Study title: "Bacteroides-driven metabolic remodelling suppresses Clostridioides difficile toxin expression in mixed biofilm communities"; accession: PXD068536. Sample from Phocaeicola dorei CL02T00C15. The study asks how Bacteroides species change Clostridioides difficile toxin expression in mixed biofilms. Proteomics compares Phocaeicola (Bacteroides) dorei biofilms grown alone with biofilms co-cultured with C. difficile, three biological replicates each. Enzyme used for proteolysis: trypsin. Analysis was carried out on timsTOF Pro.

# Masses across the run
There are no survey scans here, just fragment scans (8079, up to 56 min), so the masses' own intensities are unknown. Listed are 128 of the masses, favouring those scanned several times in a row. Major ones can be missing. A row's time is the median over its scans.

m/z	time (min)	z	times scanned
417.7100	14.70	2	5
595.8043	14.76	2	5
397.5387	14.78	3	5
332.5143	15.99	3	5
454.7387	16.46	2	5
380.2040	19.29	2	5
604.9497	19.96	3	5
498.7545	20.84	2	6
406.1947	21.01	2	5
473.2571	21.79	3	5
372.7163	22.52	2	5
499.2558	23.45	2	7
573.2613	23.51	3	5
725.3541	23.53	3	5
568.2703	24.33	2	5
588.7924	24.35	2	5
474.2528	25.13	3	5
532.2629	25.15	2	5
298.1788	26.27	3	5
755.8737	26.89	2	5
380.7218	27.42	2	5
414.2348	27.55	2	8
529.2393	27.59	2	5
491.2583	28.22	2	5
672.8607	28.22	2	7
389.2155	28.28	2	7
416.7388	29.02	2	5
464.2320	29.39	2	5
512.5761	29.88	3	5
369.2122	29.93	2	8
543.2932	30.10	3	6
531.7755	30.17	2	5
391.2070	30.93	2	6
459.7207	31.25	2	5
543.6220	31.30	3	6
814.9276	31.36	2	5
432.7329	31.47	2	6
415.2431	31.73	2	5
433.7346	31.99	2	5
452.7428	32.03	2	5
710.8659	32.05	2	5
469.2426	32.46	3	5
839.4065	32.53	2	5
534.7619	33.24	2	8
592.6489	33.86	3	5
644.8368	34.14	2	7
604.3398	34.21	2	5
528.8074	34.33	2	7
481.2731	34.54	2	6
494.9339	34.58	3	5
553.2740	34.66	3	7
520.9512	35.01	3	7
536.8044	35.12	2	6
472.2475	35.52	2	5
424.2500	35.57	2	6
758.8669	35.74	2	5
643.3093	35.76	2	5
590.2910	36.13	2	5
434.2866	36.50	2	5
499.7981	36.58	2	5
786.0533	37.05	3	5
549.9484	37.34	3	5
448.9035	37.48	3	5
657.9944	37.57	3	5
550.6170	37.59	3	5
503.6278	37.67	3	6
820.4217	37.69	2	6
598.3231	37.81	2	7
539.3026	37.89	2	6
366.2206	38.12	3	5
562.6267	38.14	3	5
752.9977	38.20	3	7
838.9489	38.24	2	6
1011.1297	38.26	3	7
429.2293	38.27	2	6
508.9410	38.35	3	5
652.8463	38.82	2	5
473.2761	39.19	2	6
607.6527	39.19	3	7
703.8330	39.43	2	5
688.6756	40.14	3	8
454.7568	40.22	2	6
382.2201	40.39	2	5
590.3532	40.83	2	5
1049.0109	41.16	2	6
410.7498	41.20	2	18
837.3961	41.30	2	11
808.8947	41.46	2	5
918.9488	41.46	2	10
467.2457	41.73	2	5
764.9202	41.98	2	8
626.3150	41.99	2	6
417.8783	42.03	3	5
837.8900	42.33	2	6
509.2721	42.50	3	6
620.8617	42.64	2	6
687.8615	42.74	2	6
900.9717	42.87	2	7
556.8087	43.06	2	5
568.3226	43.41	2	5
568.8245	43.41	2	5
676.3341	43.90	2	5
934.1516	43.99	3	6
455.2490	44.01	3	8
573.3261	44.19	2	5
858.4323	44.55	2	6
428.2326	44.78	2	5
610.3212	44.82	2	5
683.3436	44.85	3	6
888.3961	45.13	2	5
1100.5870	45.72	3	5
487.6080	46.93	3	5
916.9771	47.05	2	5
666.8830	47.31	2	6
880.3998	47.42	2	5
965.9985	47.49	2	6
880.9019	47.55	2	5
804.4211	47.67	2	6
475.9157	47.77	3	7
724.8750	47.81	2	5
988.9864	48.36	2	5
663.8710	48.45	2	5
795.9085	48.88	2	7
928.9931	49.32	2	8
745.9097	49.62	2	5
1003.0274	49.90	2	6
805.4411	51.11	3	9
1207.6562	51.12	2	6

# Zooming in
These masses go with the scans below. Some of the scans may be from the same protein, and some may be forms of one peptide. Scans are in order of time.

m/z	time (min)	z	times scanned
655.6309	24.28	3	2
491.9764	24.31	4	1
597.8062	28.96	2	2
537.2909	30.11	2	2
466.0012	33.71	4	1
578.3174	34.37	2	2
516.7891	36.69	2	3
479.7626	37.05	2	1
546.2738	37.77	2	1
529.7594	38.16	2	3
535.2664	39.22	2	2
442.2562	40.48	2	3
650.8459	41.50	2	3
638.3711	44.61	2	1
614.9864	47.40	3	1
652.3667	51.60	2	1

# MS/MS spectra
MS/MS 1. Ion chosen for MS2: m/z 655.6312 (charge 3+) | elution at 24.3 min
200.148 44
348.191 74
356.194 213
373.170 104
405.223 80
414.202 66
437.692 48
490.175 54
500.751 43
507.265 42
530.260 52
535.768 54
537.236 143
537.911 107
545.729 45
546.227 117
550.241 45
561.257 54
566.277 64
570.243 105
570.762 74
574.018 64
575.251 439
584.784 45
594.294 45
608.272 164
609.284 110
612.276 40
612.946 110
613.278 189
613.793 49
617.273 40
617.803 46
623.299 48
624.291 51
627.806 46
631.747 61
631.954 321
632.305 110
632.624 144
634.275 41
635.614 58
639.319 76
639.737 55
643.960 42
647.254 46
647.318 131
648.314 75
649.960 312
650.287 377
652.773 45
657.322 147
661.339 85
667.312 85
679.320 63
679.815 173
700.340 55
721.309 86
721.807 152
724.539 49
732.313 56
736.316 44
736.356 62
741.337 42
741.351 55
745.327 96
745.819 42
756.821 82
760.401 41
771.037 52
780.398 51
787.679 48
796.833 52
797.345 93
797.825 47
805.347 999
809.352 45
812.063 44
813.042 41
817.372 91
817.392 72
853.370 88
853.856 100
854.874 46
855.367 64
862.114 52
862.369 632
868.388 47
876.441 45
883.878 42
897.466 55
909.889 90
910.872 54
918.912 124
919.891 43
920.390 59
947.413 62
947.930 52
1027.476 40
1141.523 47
Annotation:
y3 +SNK	348.191
y5 +ME	608.272
y6 +H	745.327
y6(2+)	373.170
y7(2+) +E	437.692
y9(2+) +SE	545.729
y11(2+) +VD	652.773
y12(2+) +H	721.309
y13(2+) +A	756.821
y14(2+) +P	805.347
y15(2+) +N	862.369
y15(3+)	575.251
y16(2+) +I	918.912
y16(3+)	612.946
y17(2+) +G	947.413
y17(3+)	631.954
b4	356.194
b7 +PAH	661.339
b8 +V	760.401
b13(2+)	679.320
b15(2+) +ME	809.352
b17(2+) +SN	909.889
y14-NH3(2+)	796.833
y15-H2O(2+)	853.370
y15-NH3(2+)	853.856
b6-NH3	507.265
b14-NH3(2+)	736.316
parent-NH3(3+)	649.960
int. PAHV	405.223
y16(3+) 13C	613.278
Potential peptides:
1. AGINPAHVDSEEHMESNK (confident)

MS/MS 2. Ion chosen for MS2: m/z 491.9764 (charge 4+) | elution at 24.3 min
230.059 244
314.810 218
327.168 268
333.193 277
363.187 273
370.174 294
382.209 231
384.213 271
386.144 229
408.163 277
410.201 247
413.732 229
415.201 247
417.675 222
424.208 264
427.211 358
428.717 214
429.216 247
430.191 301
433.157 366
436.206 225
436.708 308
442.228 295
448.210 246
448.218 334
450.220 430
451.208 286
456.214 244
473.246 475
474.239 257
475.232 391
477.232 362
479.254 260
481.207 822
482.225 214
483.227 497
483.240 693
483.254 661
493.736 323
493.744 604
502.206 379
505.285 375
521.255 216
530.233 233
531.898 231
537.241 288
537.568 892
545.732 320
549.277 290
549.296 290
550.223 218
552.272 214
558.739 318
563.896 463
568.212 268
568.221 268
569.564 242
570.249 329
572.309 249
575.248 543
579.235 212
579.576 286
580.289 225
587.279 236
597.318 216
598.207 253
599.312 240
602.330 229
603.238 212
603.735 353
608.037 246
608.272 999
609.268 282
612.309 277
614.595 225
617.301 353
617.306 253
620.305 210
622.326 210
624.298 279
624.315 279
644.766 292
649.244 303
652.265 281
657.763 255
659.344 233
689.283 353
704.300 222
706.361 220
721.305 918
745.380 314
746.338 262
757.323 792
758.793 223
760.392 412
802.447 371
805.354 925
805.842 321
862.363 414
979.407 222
The same neutral mass as scan 1, at another charge and at about the same time. The peaks in common include that scan's y5, y9(2+), y12(2+), y14(2+), y15(2+) and y15(3+).
Annotation:
y4	477.232
y5 +M	608.272
y8(2+) +EEH	502.206
y9(2+) +S	545.732
y10(2+) +D	603.238
y12(2+) +HV	721.305
y12(3+)	481.207
y14(2+) +PA	805.354
y14(3+)	537.241
y15(2+) +N	862.363
y15(3+)	575.248
b9-H2O(2+)	429.216
Potential peptides:
1. AGINPAHVDSEEHMESNK (fairly confident)

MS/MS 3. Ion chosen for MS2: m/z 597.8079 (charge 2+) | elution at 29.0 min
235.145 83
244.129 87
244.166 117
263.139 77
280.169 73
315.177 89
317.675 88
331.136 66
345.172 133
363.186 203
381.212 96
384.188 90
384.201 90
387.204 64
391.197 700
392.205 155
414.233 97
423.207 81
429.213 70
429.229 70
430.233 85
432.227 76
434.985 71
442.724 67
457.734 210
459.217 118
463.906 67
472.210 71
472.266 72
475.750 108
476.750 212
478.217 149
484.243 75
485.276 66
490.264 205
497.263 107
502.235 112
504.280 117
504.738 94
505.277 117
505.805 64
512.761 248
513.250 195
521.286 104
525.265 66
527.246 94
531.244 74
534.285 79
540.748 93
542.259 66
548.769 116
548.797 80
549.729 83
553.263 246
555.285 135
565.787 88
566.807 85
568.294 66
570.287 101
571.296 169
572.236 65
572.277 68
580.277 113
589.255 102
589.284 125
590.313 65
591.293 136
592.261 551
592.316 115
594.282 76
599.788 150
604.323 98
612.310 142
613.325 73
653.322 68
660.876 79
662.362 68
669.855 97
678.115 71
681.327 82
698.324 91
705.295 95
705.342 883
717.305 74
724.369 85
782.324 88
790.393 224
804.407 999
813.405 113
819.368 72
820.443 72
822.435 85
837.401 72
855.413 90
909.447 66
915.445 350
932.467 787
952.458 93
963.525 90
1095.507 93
Annotation:
y3 +ESK	363.186
y4 +D	478.217
y5 +N	592.261
y6 +L	705.342
y7 +V	804.407
y8 +Q	932.467
b2 +VY	263.139
b3 +Q	391.197
b4 +V	490.264
y3-H2O	345.172
y8-NH3	915.445
y8-H2O(2+)	457.734
a2	235.145
parent-NH3(2+)	589.284
int. YQVL	504.280
Potential peptides:
1. VYQVLNDESK (confident)

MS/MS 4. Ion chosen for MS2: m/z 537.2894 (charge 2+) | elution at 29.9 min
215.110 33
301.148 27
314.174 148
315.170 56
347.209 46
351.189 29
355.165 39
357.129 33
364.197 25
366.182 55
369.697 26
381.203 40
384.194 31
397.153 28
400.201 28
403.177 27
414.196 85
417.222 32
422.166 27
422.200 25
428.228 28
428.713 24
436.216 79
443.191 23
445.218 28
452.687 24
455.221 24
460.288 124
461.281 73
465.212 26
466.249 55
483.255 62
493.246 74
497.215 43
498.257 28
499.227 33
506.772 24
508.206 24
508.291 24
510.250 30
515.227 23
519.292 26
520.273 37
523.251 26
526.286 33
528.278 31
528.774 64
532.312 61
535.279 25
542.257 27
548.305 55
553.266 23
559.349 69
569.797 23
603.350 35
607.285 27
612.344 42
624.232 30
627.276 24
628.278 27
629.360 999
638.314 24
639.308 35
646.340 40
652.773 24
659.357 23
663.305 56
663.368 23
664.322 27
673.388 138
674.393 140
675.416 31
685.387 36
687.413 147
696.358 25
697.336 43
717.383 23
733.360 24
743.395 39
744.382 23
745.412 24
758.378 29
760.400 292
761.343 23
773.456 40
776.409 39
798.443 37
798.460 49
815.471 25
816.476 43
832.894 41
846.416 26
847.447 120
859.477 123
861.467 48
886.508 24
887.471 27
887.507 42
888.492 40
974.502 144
Annotation:
y4	460.288
y5 +V	559.349
y6 +Q	687.413
y7 +Q	815.471
y8 +A	886.508
y7-NH3	798.443
parent-NH3(2+)	528.278
parent-NH3(2+) 13C	528.774
y7 13C	816.476
y8 13C	887.507
Potential peptides:
1. DAAQQVLTAR via the M+1 peak (fairly confident)

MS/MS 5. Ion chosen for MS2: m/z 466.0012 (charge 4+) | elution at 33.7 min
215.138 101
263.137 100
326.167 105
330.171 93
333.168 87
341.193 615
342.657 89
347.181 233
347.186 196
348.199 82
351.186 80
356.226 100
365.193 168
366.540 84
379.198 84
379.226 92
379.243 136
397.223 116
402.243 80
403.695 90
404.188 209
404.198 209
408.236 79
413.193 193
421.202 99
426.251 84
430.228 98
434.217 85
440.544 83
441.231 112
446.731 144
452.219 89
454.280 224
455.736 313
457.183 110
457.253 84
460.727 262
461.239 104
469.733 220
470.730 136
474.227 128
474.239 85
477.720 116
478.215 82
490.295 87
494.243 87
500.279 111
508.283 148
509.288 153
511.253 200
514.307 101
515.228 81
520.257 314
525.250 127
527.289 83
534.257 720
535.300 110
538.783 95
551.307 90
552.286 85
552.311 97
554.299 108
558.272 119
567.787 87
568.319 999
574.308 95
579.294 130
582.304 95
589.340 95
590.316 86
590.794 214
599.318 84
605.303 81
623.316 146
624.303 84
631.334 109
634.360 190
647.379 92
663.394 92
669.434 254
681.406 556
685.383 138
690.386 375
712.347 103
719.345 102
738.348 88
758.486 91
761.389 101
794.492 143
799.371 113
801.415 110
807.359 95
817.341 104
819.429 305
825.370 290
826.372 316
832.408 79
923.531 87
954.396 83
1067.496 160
Annotation:
y3 +HGK	341.193
y4 +I	454.280
y5 +N	568.319
y6 +I	681.406
y7 +I	794.492
y8 +E	923.531
b3 +HLK	379.243
b4 +E	508.283
b5 +D	623.316
b6 +D	738.348
b7 +S	825.370
b7(2+)	413.193
b8(2+) +I	469.733
b9 +E	1067.496
b9(2+)	534.257
b10(2+) +I	590.794
b5-H2O	605.303
b7-H2O	807.359
b7-H2O(2+)	404.188
b8-H2O(2+)	460.727
b9-H2O(2+)	525.250
int. NIH	365.193
Potential peptides:
1. HLKEDDSIEIINIHGK (confident)

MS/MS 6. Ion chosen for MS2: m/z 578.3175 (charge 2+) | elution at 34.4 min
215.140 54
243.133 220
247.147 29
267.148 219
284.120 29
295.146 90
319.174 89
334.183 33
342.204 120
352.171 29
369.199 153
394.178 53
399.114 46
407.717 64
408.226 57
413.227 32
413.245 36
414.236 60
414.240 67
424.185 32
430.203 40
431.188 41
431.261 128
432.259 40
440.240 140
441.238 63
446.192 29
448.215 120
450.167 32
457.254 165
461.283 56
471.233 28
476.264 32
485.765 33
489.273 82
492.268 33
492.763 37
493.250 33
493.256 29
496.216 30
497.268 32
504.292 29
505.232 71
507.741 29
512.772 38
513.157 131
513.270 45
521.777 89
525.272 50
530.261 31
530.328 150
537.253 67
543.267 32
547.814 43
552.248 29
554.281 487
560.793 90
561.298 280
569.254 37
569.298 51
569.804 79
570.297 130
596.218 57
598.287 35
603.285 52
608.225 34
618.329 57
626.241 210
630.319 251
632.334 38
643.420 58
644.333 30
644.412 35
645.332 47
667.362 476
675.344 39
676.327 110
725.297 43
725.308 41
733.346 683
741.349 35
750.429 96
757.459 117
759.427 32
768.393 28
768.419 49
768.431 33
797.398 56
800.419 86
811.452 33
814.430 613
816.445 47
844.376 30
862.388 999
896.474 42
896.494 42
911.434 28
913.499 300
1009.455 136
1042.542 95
Annotation:
y3 +HGR	369.199
y4 +A	440.240
y5 +N	554.281
y6 +L	667.362
y6(2+)	334.183
y7 +F	814.430
y7(2+)	407.717
y8 +V	913.499
y8(2+)	457.254
y9 +E	1042.542
y9(2+)	521.777
b2 +IE	243.133
b3 +V	342.204
b4 +F	489.273
y3-NH3	352.171
y5-NH3	537.253
y7-NH3	797.398
y8-NH3	896.474
y9-H2O(2+)	512.772
y9-NH3(2+)	513.270
a2	215.140
parent-NH3(2+)	569.804
Potential peptides:
1. IEVFLNAHGR (confident)

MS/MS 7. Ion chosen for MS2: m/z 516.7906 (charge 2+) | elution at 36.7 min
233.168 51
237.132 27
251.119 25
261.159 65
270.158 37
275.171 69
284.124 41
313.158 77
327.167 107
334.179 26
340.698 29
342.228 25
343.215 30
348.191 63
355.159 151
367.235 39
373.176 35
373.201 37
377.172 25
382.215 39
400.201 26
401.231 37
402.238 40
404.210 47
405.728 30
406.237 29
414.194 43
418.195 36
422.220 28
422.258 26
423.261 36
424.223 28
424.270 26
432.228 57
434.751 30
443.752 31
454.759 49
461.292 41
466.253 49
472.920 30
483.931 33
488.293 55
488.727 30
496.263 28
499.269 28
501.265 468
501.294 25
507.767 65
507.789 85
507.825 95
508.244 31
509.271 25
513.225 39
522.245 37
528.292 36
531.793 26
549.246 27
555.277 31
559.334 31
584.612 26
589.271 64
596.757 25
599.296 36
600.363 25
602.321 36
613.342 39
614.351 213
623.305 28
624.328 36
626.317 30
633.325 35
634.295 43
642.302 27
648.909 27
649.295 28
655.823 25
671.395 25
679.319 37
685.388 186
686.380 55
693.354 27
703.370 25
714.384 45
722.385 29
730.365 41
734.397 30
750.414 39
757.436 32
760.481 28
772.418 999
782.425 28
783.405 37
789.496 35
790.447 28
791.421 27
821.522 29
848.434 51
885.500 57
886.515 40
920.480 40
Annotation:
y3 +GAK	275.171
y4 +E	404.210
y5 +P	501.265
y6 +L	614.351
y7 +A	685.388
y8 +S	772.418
y9 +L	885.500
b2 +FL	261.159
b3 +S	348.191
a2	233.168
parent-H2O(2+)	507.789
int. PEG	284.124
int. PEGA	355.159
Potential peptides:
1. FLSALPEGAK (confident)

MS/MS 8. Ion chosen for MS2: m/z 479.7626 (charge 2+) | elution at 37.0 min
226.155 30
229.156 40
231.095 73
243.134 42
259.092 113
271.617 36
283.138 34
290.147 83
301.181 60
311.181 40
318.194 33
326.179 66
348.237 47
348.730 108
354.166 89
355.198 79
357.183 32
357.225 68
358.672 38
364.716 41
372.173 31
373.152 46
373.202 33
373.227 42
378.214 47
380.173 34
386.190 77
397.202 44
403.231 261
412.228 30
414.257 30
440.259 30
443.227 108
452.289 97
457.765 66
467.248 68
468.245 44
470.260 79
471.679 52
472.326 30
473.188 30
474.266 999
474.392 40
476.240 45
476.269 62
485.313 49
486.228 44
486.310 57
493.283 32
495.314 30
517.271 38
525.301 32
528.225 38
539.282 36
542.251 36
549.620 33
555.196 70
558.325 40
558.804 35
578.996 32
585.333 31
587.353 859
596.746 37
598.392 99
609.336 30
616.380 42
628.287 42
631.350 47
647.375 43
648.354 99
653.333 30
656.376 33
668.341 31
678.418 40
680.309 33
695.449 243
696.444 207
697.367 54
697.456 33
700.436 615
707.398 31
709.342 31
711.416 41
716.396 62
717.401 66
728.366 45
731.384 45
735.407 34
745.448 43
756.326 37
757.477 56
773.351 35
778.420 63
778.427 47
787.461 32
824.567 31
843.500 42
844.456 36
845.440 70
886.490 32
Annotation:
y2 +DR	290.147
y3 +I	403.231
y4 +A	474.266
y5 +L	587.353
y6 +L	700.436
b2 +EE	259.092
b3 +L	372.173
b3-H2O	354.166
b4-H2O	467.248
a2	231.095
int. EL	243.134
Potential peptides:
1. EELLAIDR (confident)

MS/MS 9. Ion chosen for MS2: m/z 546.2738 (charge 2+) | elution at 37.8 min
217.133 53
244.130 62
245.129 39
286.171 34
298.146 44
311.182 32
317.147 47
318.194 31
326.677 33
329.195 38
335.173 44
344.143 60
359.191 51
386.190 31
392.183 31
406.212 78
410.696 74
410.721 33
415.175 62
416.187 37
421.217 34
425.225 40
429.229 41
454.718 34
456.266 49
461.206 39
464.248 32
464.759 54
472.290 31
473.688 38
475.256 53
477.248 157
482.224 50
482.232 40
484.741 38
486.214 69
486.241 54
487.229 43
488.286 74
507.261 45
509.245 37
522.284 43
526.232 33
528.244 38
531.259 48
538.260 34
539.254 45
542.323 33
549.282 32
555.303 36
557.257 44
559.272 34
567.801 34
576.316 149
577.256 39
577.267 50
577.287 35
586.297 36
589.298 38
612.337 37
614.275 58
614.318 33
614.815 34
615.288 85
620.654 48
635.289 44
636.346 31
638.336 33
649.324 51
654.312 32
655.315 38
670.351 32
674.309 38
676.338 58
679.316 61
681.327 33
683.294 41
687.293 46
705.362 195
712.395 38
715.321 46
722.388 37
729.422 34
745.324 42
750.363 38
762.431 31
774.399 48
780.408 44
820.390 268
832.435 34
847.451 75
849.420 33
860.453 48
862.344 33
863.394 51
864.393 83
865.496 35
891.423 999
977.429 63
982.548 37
Annotation:
y3 +GMK	335.173
y4 +A	406.212
y5 +A	477.248
y6 +V	576.316
y7 +E	705.362
y8 +D	820.390
y8(2+)	410.696
y9 +A	891.423
int. DEV	344.143
Potential peptides:
1. SIADEVAAGMK (confident)

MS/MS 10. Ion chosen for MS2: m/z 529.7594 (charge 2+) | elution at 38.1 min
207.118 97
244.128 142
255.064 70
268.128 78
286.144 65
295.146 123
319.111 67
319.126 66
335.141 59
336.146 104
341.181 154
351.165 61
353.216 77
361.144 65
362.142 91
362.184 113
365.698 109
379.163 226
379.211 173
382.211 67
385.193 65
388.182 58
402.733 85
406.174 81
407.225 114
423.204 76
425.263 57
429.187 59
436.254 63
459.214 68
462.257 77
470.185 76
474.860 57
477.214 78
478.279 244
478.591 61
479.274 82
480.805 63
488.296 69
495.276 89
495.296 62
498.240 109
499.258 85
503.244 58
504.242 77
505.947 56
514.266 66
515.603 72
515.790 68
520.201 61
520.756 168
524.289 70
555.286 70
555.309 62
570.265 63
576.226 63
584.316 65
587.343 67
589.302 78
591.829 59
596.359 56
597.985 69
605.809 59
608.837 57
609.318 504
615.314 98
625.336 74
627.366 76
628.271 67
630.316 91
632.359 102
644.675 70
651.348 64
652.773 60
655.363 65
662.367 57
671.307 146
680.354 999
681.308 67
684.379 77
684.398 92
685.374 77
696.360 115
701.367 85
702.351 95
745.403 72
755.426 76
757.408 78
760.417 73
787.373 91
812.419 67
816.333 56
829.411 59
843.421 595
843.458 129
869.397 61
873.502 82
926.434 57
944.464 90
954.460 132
Annotation:
y3 +GFR	379.211
y4 +V	478.279
y5 +M	609.318
y6 +A	680.354
y7 +Y	843.421
y8 +T	944.464
b3 +NTY	379.163
y3-NH3	362.184
b3-NH3	362.142
a3	351.165
parent-H2O(2+)	520.756
Potential peptides:
1. NTYAMVGFR (confident)

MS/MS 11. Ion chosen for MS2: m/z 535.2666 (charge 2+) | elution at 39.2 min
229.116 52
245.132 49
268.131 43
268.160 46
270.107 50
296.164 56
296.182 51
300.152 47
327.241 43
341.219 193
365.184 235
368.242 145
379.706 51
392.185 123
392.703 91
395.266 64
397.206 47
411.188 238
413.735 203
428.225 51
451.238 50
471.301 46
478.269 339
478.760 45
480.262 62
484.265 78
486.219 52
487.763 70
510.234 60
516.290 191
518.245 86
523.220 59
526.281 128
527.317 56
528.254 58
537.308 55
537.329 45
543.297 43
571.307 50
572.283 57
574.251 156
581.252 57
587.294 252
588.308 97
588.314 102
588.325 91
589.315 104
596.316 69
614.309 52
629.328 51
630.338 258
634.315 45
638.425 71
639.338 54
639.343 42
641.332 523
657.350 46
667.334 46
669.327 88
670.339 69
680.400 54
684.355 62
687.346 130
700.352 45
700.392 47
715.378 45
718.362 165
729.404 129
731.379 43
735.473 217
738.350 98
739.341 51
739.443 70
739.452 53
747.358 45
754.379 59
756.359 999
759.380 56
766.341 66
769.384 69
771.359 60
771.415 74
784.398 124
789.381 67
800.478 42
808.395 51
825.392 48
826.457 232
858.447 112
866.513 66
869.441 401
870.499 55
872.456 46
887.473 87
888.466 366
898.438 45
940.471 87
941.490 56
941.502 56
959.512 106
Annotation:
y3 +MSK	365.184
y4 +L	478.269
y5 +Y	641.332
y6 +D	756.359
y7 +I	869.441
y8 +A	940.471
y6-H2O	738.350
b4-H2O	411.188
b5-H2O	574.251
int. AID	300.152
int. DYLM	523.220
Potential peptides:
1. EAIDYLMSK (confident)

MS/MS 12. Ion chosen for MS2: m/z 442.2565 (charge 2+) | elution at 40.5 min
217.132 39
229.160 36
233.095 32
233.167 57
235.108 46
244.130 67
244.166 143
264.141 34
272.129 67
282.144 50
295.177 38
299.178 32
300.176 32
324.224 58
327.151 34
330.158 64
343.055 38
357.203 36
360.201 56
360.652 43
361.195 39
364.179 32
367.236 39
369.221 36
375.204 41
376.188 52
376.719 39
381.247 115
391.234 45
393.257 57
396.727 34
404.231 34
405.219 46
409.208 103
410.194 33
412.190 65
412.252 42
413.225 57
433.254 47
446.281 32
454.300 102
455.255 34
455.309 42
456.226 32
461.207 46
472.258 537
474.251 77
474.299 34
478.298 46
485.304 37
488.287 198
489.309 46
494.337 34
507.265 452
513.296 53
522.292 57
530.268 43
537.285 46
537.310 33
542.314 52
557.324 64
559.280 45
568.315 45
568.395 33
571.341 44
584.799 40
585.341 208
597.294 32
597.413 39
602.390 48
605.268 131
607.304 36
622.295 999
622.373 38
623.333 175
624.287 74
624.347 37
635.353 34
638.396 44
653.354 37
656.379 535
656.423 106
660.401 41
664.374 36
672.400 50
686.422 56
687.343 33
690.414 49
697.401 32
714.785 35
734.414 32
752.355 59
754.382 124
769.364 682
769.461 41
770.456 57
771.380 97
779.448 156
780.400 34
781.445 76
Annotation:
y2 +PK	244.166
y3 +M	375.204
y4 +P	472.258
y5 +L	585.341
y6 +A	656.379
y7 +L	769.461
b4	412.252
y5-NH3	568.315
y7-NH3(2+)	376.719
b3-NH3	282.144
parent-H2O(2+)	433.254
Potential peptides:
1. NLALPMPK (confident)

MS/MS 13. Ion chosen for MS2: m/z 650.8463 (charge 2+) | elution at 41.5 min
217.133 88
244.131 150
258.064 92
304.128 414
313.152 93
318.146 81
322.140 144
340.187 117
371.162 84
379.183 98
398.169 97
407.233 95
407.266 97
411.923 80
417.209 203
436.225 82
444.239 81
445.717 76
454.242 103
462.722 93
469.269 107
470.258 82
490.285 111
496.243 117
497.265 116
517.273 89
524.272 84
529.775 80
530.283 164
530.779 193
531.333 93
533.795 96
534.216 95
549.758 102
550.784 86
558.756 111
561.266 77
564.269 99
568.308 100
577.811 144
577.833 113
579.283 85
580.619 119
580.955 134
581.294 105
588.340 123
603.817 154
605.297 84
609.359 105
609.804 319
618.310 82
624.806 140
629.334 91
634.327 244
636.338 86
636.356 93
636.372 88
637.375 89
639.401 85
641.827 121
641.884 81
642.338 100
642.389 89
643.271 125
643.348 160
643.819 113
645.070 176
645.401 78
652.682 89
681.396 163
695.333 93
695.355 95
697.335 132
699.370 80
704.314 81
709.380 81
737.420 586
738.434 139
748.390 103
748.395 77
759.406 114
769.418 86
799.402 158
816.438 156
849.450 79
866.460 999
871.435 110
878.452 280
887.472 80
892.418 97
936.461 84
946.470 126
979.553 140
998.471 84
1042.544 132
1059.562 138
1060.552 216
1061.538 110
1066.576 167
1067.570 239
Annotation:
y3 +FIK	407.266
y5 +TQ	636.372
y6 +T	737.420
y7 +E	866.460
y8 +I	979.553
y8(2+)	490.285
y9 +S	1066.576
y9(2+)	533.795
b3 +FSS	322.140
b5 +IE	564.269
y7-NH3	849.450
y10-H2O(2+)	568.308
b3-H2O	304.128
b4-H2O	417.209
parent-H2O(2+)	641.827
parent-NH3(2+)	642.338
Potential peptides:
1. FSSIETTQFIK (confident)

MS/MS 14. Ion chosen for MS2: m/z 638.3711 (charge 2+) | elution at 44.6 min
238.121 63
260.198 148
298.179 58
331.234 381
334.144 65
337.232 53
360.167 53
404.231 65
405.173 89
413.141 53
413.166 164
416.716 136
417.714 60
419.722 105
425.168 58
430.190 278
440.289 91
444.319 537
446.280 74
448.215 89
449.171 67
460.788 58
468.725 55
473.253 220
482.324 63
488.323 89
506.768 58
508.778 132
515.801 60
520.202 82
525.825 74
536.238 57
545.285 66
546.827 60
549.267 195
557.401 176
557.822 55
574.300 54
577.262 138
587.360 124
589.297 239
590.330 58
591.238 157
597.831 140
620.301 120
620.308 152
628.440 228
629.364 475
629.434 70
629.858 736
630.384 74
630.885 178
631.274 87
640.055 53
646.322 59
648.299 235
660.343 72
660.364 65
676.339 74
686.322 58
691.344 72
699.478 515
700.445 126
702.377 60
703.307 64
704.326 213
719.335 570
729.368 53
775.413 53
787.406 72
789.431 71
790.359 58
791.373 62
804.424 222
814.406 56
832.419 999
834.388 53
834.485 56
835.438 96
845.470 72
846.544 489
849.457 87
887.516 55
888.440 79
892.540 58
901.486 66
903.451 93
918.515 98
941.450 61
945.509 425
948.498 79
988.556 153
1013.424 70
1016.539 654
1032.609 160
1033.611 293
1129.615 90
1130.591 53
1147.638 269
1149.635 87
Annotation:
y2 +LK	260.198
y3 +A	331.234
y4 +I	444.319
y5 +I	557.401
y6 +A	628.440
y7 +A	699.478
y8 +F	846.544
y10 +GE	1032.609
y11 +D	1147.638
b4	430.190
b5 +F	577.262
b6 +A	648.299
b7 +A	719.335
b7(2+)	360.167
b8 +I	832.419
b8(2+)	416.716
b9 +I	945.509
b9(2+)	473.253
b10 +A	1016.539
b10(2+)	508.778
b11 +L	1129.615
b4-NH3	413.166
b6-NH3	631.274
b8-H2O	814.406
a5	549.267
a6	620.301
a7	691.344
a8	804.424
parent-H2O(2+)	629.364
parent-NH3(2+)	629.858
Potential peptides:
1. KDGEFAAIIALK (confident)

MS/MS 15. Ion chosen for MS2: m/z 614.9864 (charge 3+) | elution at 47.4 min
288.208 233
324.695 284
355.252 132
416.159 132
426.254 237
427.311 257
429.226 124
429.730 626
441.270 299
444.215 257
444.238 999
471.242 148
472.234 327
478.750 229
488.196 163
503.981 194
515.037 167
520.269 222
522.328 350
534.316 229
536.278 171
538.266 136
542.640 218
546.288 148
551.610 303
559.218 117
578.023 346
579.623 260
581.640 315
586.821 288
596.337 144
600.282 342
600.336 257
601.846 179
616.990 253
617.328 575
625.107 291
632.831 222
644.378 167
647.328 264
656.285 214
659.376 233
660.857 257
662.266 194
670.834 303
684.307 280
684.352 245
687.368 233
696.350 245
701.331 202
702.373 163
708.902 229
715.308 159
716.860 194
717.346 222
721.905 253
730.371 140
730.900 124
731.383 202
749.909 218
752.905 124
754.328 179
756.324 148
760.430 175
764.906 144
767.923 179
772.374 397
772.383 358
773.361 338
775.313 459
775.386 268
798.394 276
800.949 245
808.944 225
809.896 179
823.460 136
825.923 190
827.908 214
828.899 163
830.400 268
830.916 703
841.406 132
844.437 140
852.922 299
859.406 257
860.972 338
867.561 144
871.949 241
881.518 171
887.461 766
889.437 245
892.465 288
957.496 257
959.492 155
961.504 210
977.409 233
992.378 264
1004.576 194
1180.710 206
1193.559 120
Annotation:
y2 +IR	288.208
y4 +EE	546.288
y5 +L	659.376
y7 +PM	887.461
y7(2+)	444.238
y10(2+) +TIA	586.821
b7	772.374
b9(2+) +IA	478.750
y8-NH3(2+)	471.242
b15-H2O(2+)	825.923
Potential peptides:
1. AIAYHDTIAPMLEEIR (doubtful)

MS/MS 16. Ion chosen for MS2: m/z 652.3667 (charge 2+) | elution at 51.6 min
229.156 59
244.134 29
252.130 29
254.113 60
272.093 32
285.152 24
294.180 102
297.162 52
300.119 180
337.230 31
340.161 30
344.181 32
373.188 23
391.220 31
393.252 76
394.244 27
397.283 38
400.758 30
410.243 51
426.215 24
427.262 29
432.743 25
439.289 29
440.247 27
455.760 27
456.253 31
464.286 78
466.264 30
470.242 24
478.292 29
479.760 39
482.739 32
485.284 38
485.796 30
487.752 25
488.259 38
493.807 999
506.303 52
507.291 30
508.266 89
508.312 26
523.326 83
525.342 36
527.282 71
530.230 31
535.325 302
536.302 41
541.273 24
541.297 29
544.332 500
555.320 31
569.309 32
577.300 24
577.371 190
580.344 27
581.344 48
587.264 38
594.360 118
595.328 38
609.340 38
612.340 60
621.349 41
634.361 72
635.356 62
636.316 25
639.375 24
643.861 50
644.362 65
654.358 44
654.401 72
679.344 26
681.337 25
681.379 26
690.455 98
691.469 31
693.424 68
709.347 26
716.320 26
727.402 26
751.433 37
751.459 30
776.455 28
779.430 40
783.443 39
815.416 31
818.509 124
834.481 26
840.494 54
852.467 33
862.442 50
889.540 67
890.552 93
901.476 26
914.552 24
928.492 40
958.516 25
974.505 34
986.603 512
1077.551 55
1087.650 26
Annotation:
y2 +FK	294.180
y3 +V	393.252
y4 +A	464.286
y5 +I	577.371
y6 +I	690.455
y7 +Q	818.509
y8 +A	889.540
y9 +P	986.603
y9(2+)	493.807
y10 +T	1087.650
y10(2+)	544.332
y9-NH3(2+)	485.284
y10-H2O(2+)	535.325
b3-H2O	300.119
b7-H2O	709.347
parent-NH3(2+)	643.861
int. IIAV	397.283
int. PAQII	523.326
int. PAQIIA	594.360
parent-NH3(2+) 13C	644.362
Potential peptides:
1. DTTPAQIIAVFK (confident)

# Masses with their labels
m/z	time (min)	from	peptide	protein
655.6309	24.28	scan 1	AGINPAHVDSEEHMESNK	tsf
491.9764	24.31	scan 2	AGINPAHVDSEEHMESNK	tsf
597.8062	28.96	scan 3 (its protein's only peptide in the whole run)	VYQVLNDESK	Efflux RND transporter periplasmic adaptor subunit (A0AAE4LVJ3) (rests on one peptide)
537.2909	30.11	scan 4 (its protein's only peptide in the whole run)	DAAQQVLTAR via the M+1 peak	Efflux RND transporter periplasmic adaptor subunit (A0AAE4LVJ3) (rests on one peptide)
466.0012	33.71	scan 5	HLKEDDSIEIINIHGK	DNA-binding response regulator (A0AA37KC78)
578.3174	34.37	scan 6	IEVFLNAHGR	beta-N-acetylhexosaminidase (A0A5C6L8R9)
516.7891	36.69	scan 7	FLSALPEGAK	Nucleotidyltransferase (A0A076ITC6)
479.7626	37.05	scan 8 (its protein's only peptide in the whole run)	EELLAIDR	Uncharacterized protein (A0A076IU87) (rests on one peptide)
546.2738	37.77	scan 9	SIADEVAAGMK	Glutamine synthetase type III (A0AAX2R3M1)
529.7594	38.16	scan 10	NTYAMVGFR	Nucleotidyltransferase (A0A076ITC6)
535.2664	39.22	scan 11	EAIDYLMSK	nifJ
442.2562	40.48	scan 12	NLALPMPK	nifJ
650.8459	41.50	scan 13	FSSIETTQFIK	Uncharacterized protein (A0AA95KTW9)
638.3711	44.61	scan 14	KDGEFAAIIALK	tsf
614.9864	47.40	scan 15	AIAYHDTIAPMLEEIR (only a guess)	Glutamine synthetase type III (A0AAX2R3M1), if the peptide is right
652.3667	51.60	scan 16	DTTPAQIIAVFK	nifJ

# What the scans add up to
- Scans 1, 2 and 14: 2 peptides of Elongation factor Ts (tsf, A0A5C6K7X8). These scans cover residues 65-76 and 225-242 of its 329 residues.
- Scans 3 and 4: 2 peptides of Efflux RND transporter periplasmic adaptor subunit (RVH45_15715, A0AAE4LVJ3). These scans cover residues 114-123 and 252-261 of its 365 residues.
- Scans 7 and 10: 2 peptides of Nucleotidyltransferase (CE91St7_04950, A0A076ITC6). These scans cover residues 135-153 of its 303 residues.
- Scans 11, 12 and 16: 3 peptides of Pyruvate:ferredoxin (Flavodoxin) oxidoreductase (nifJ, A0A4R4GGS2). These scans cover residues 287-295 and 370-389 of its 1181 residues.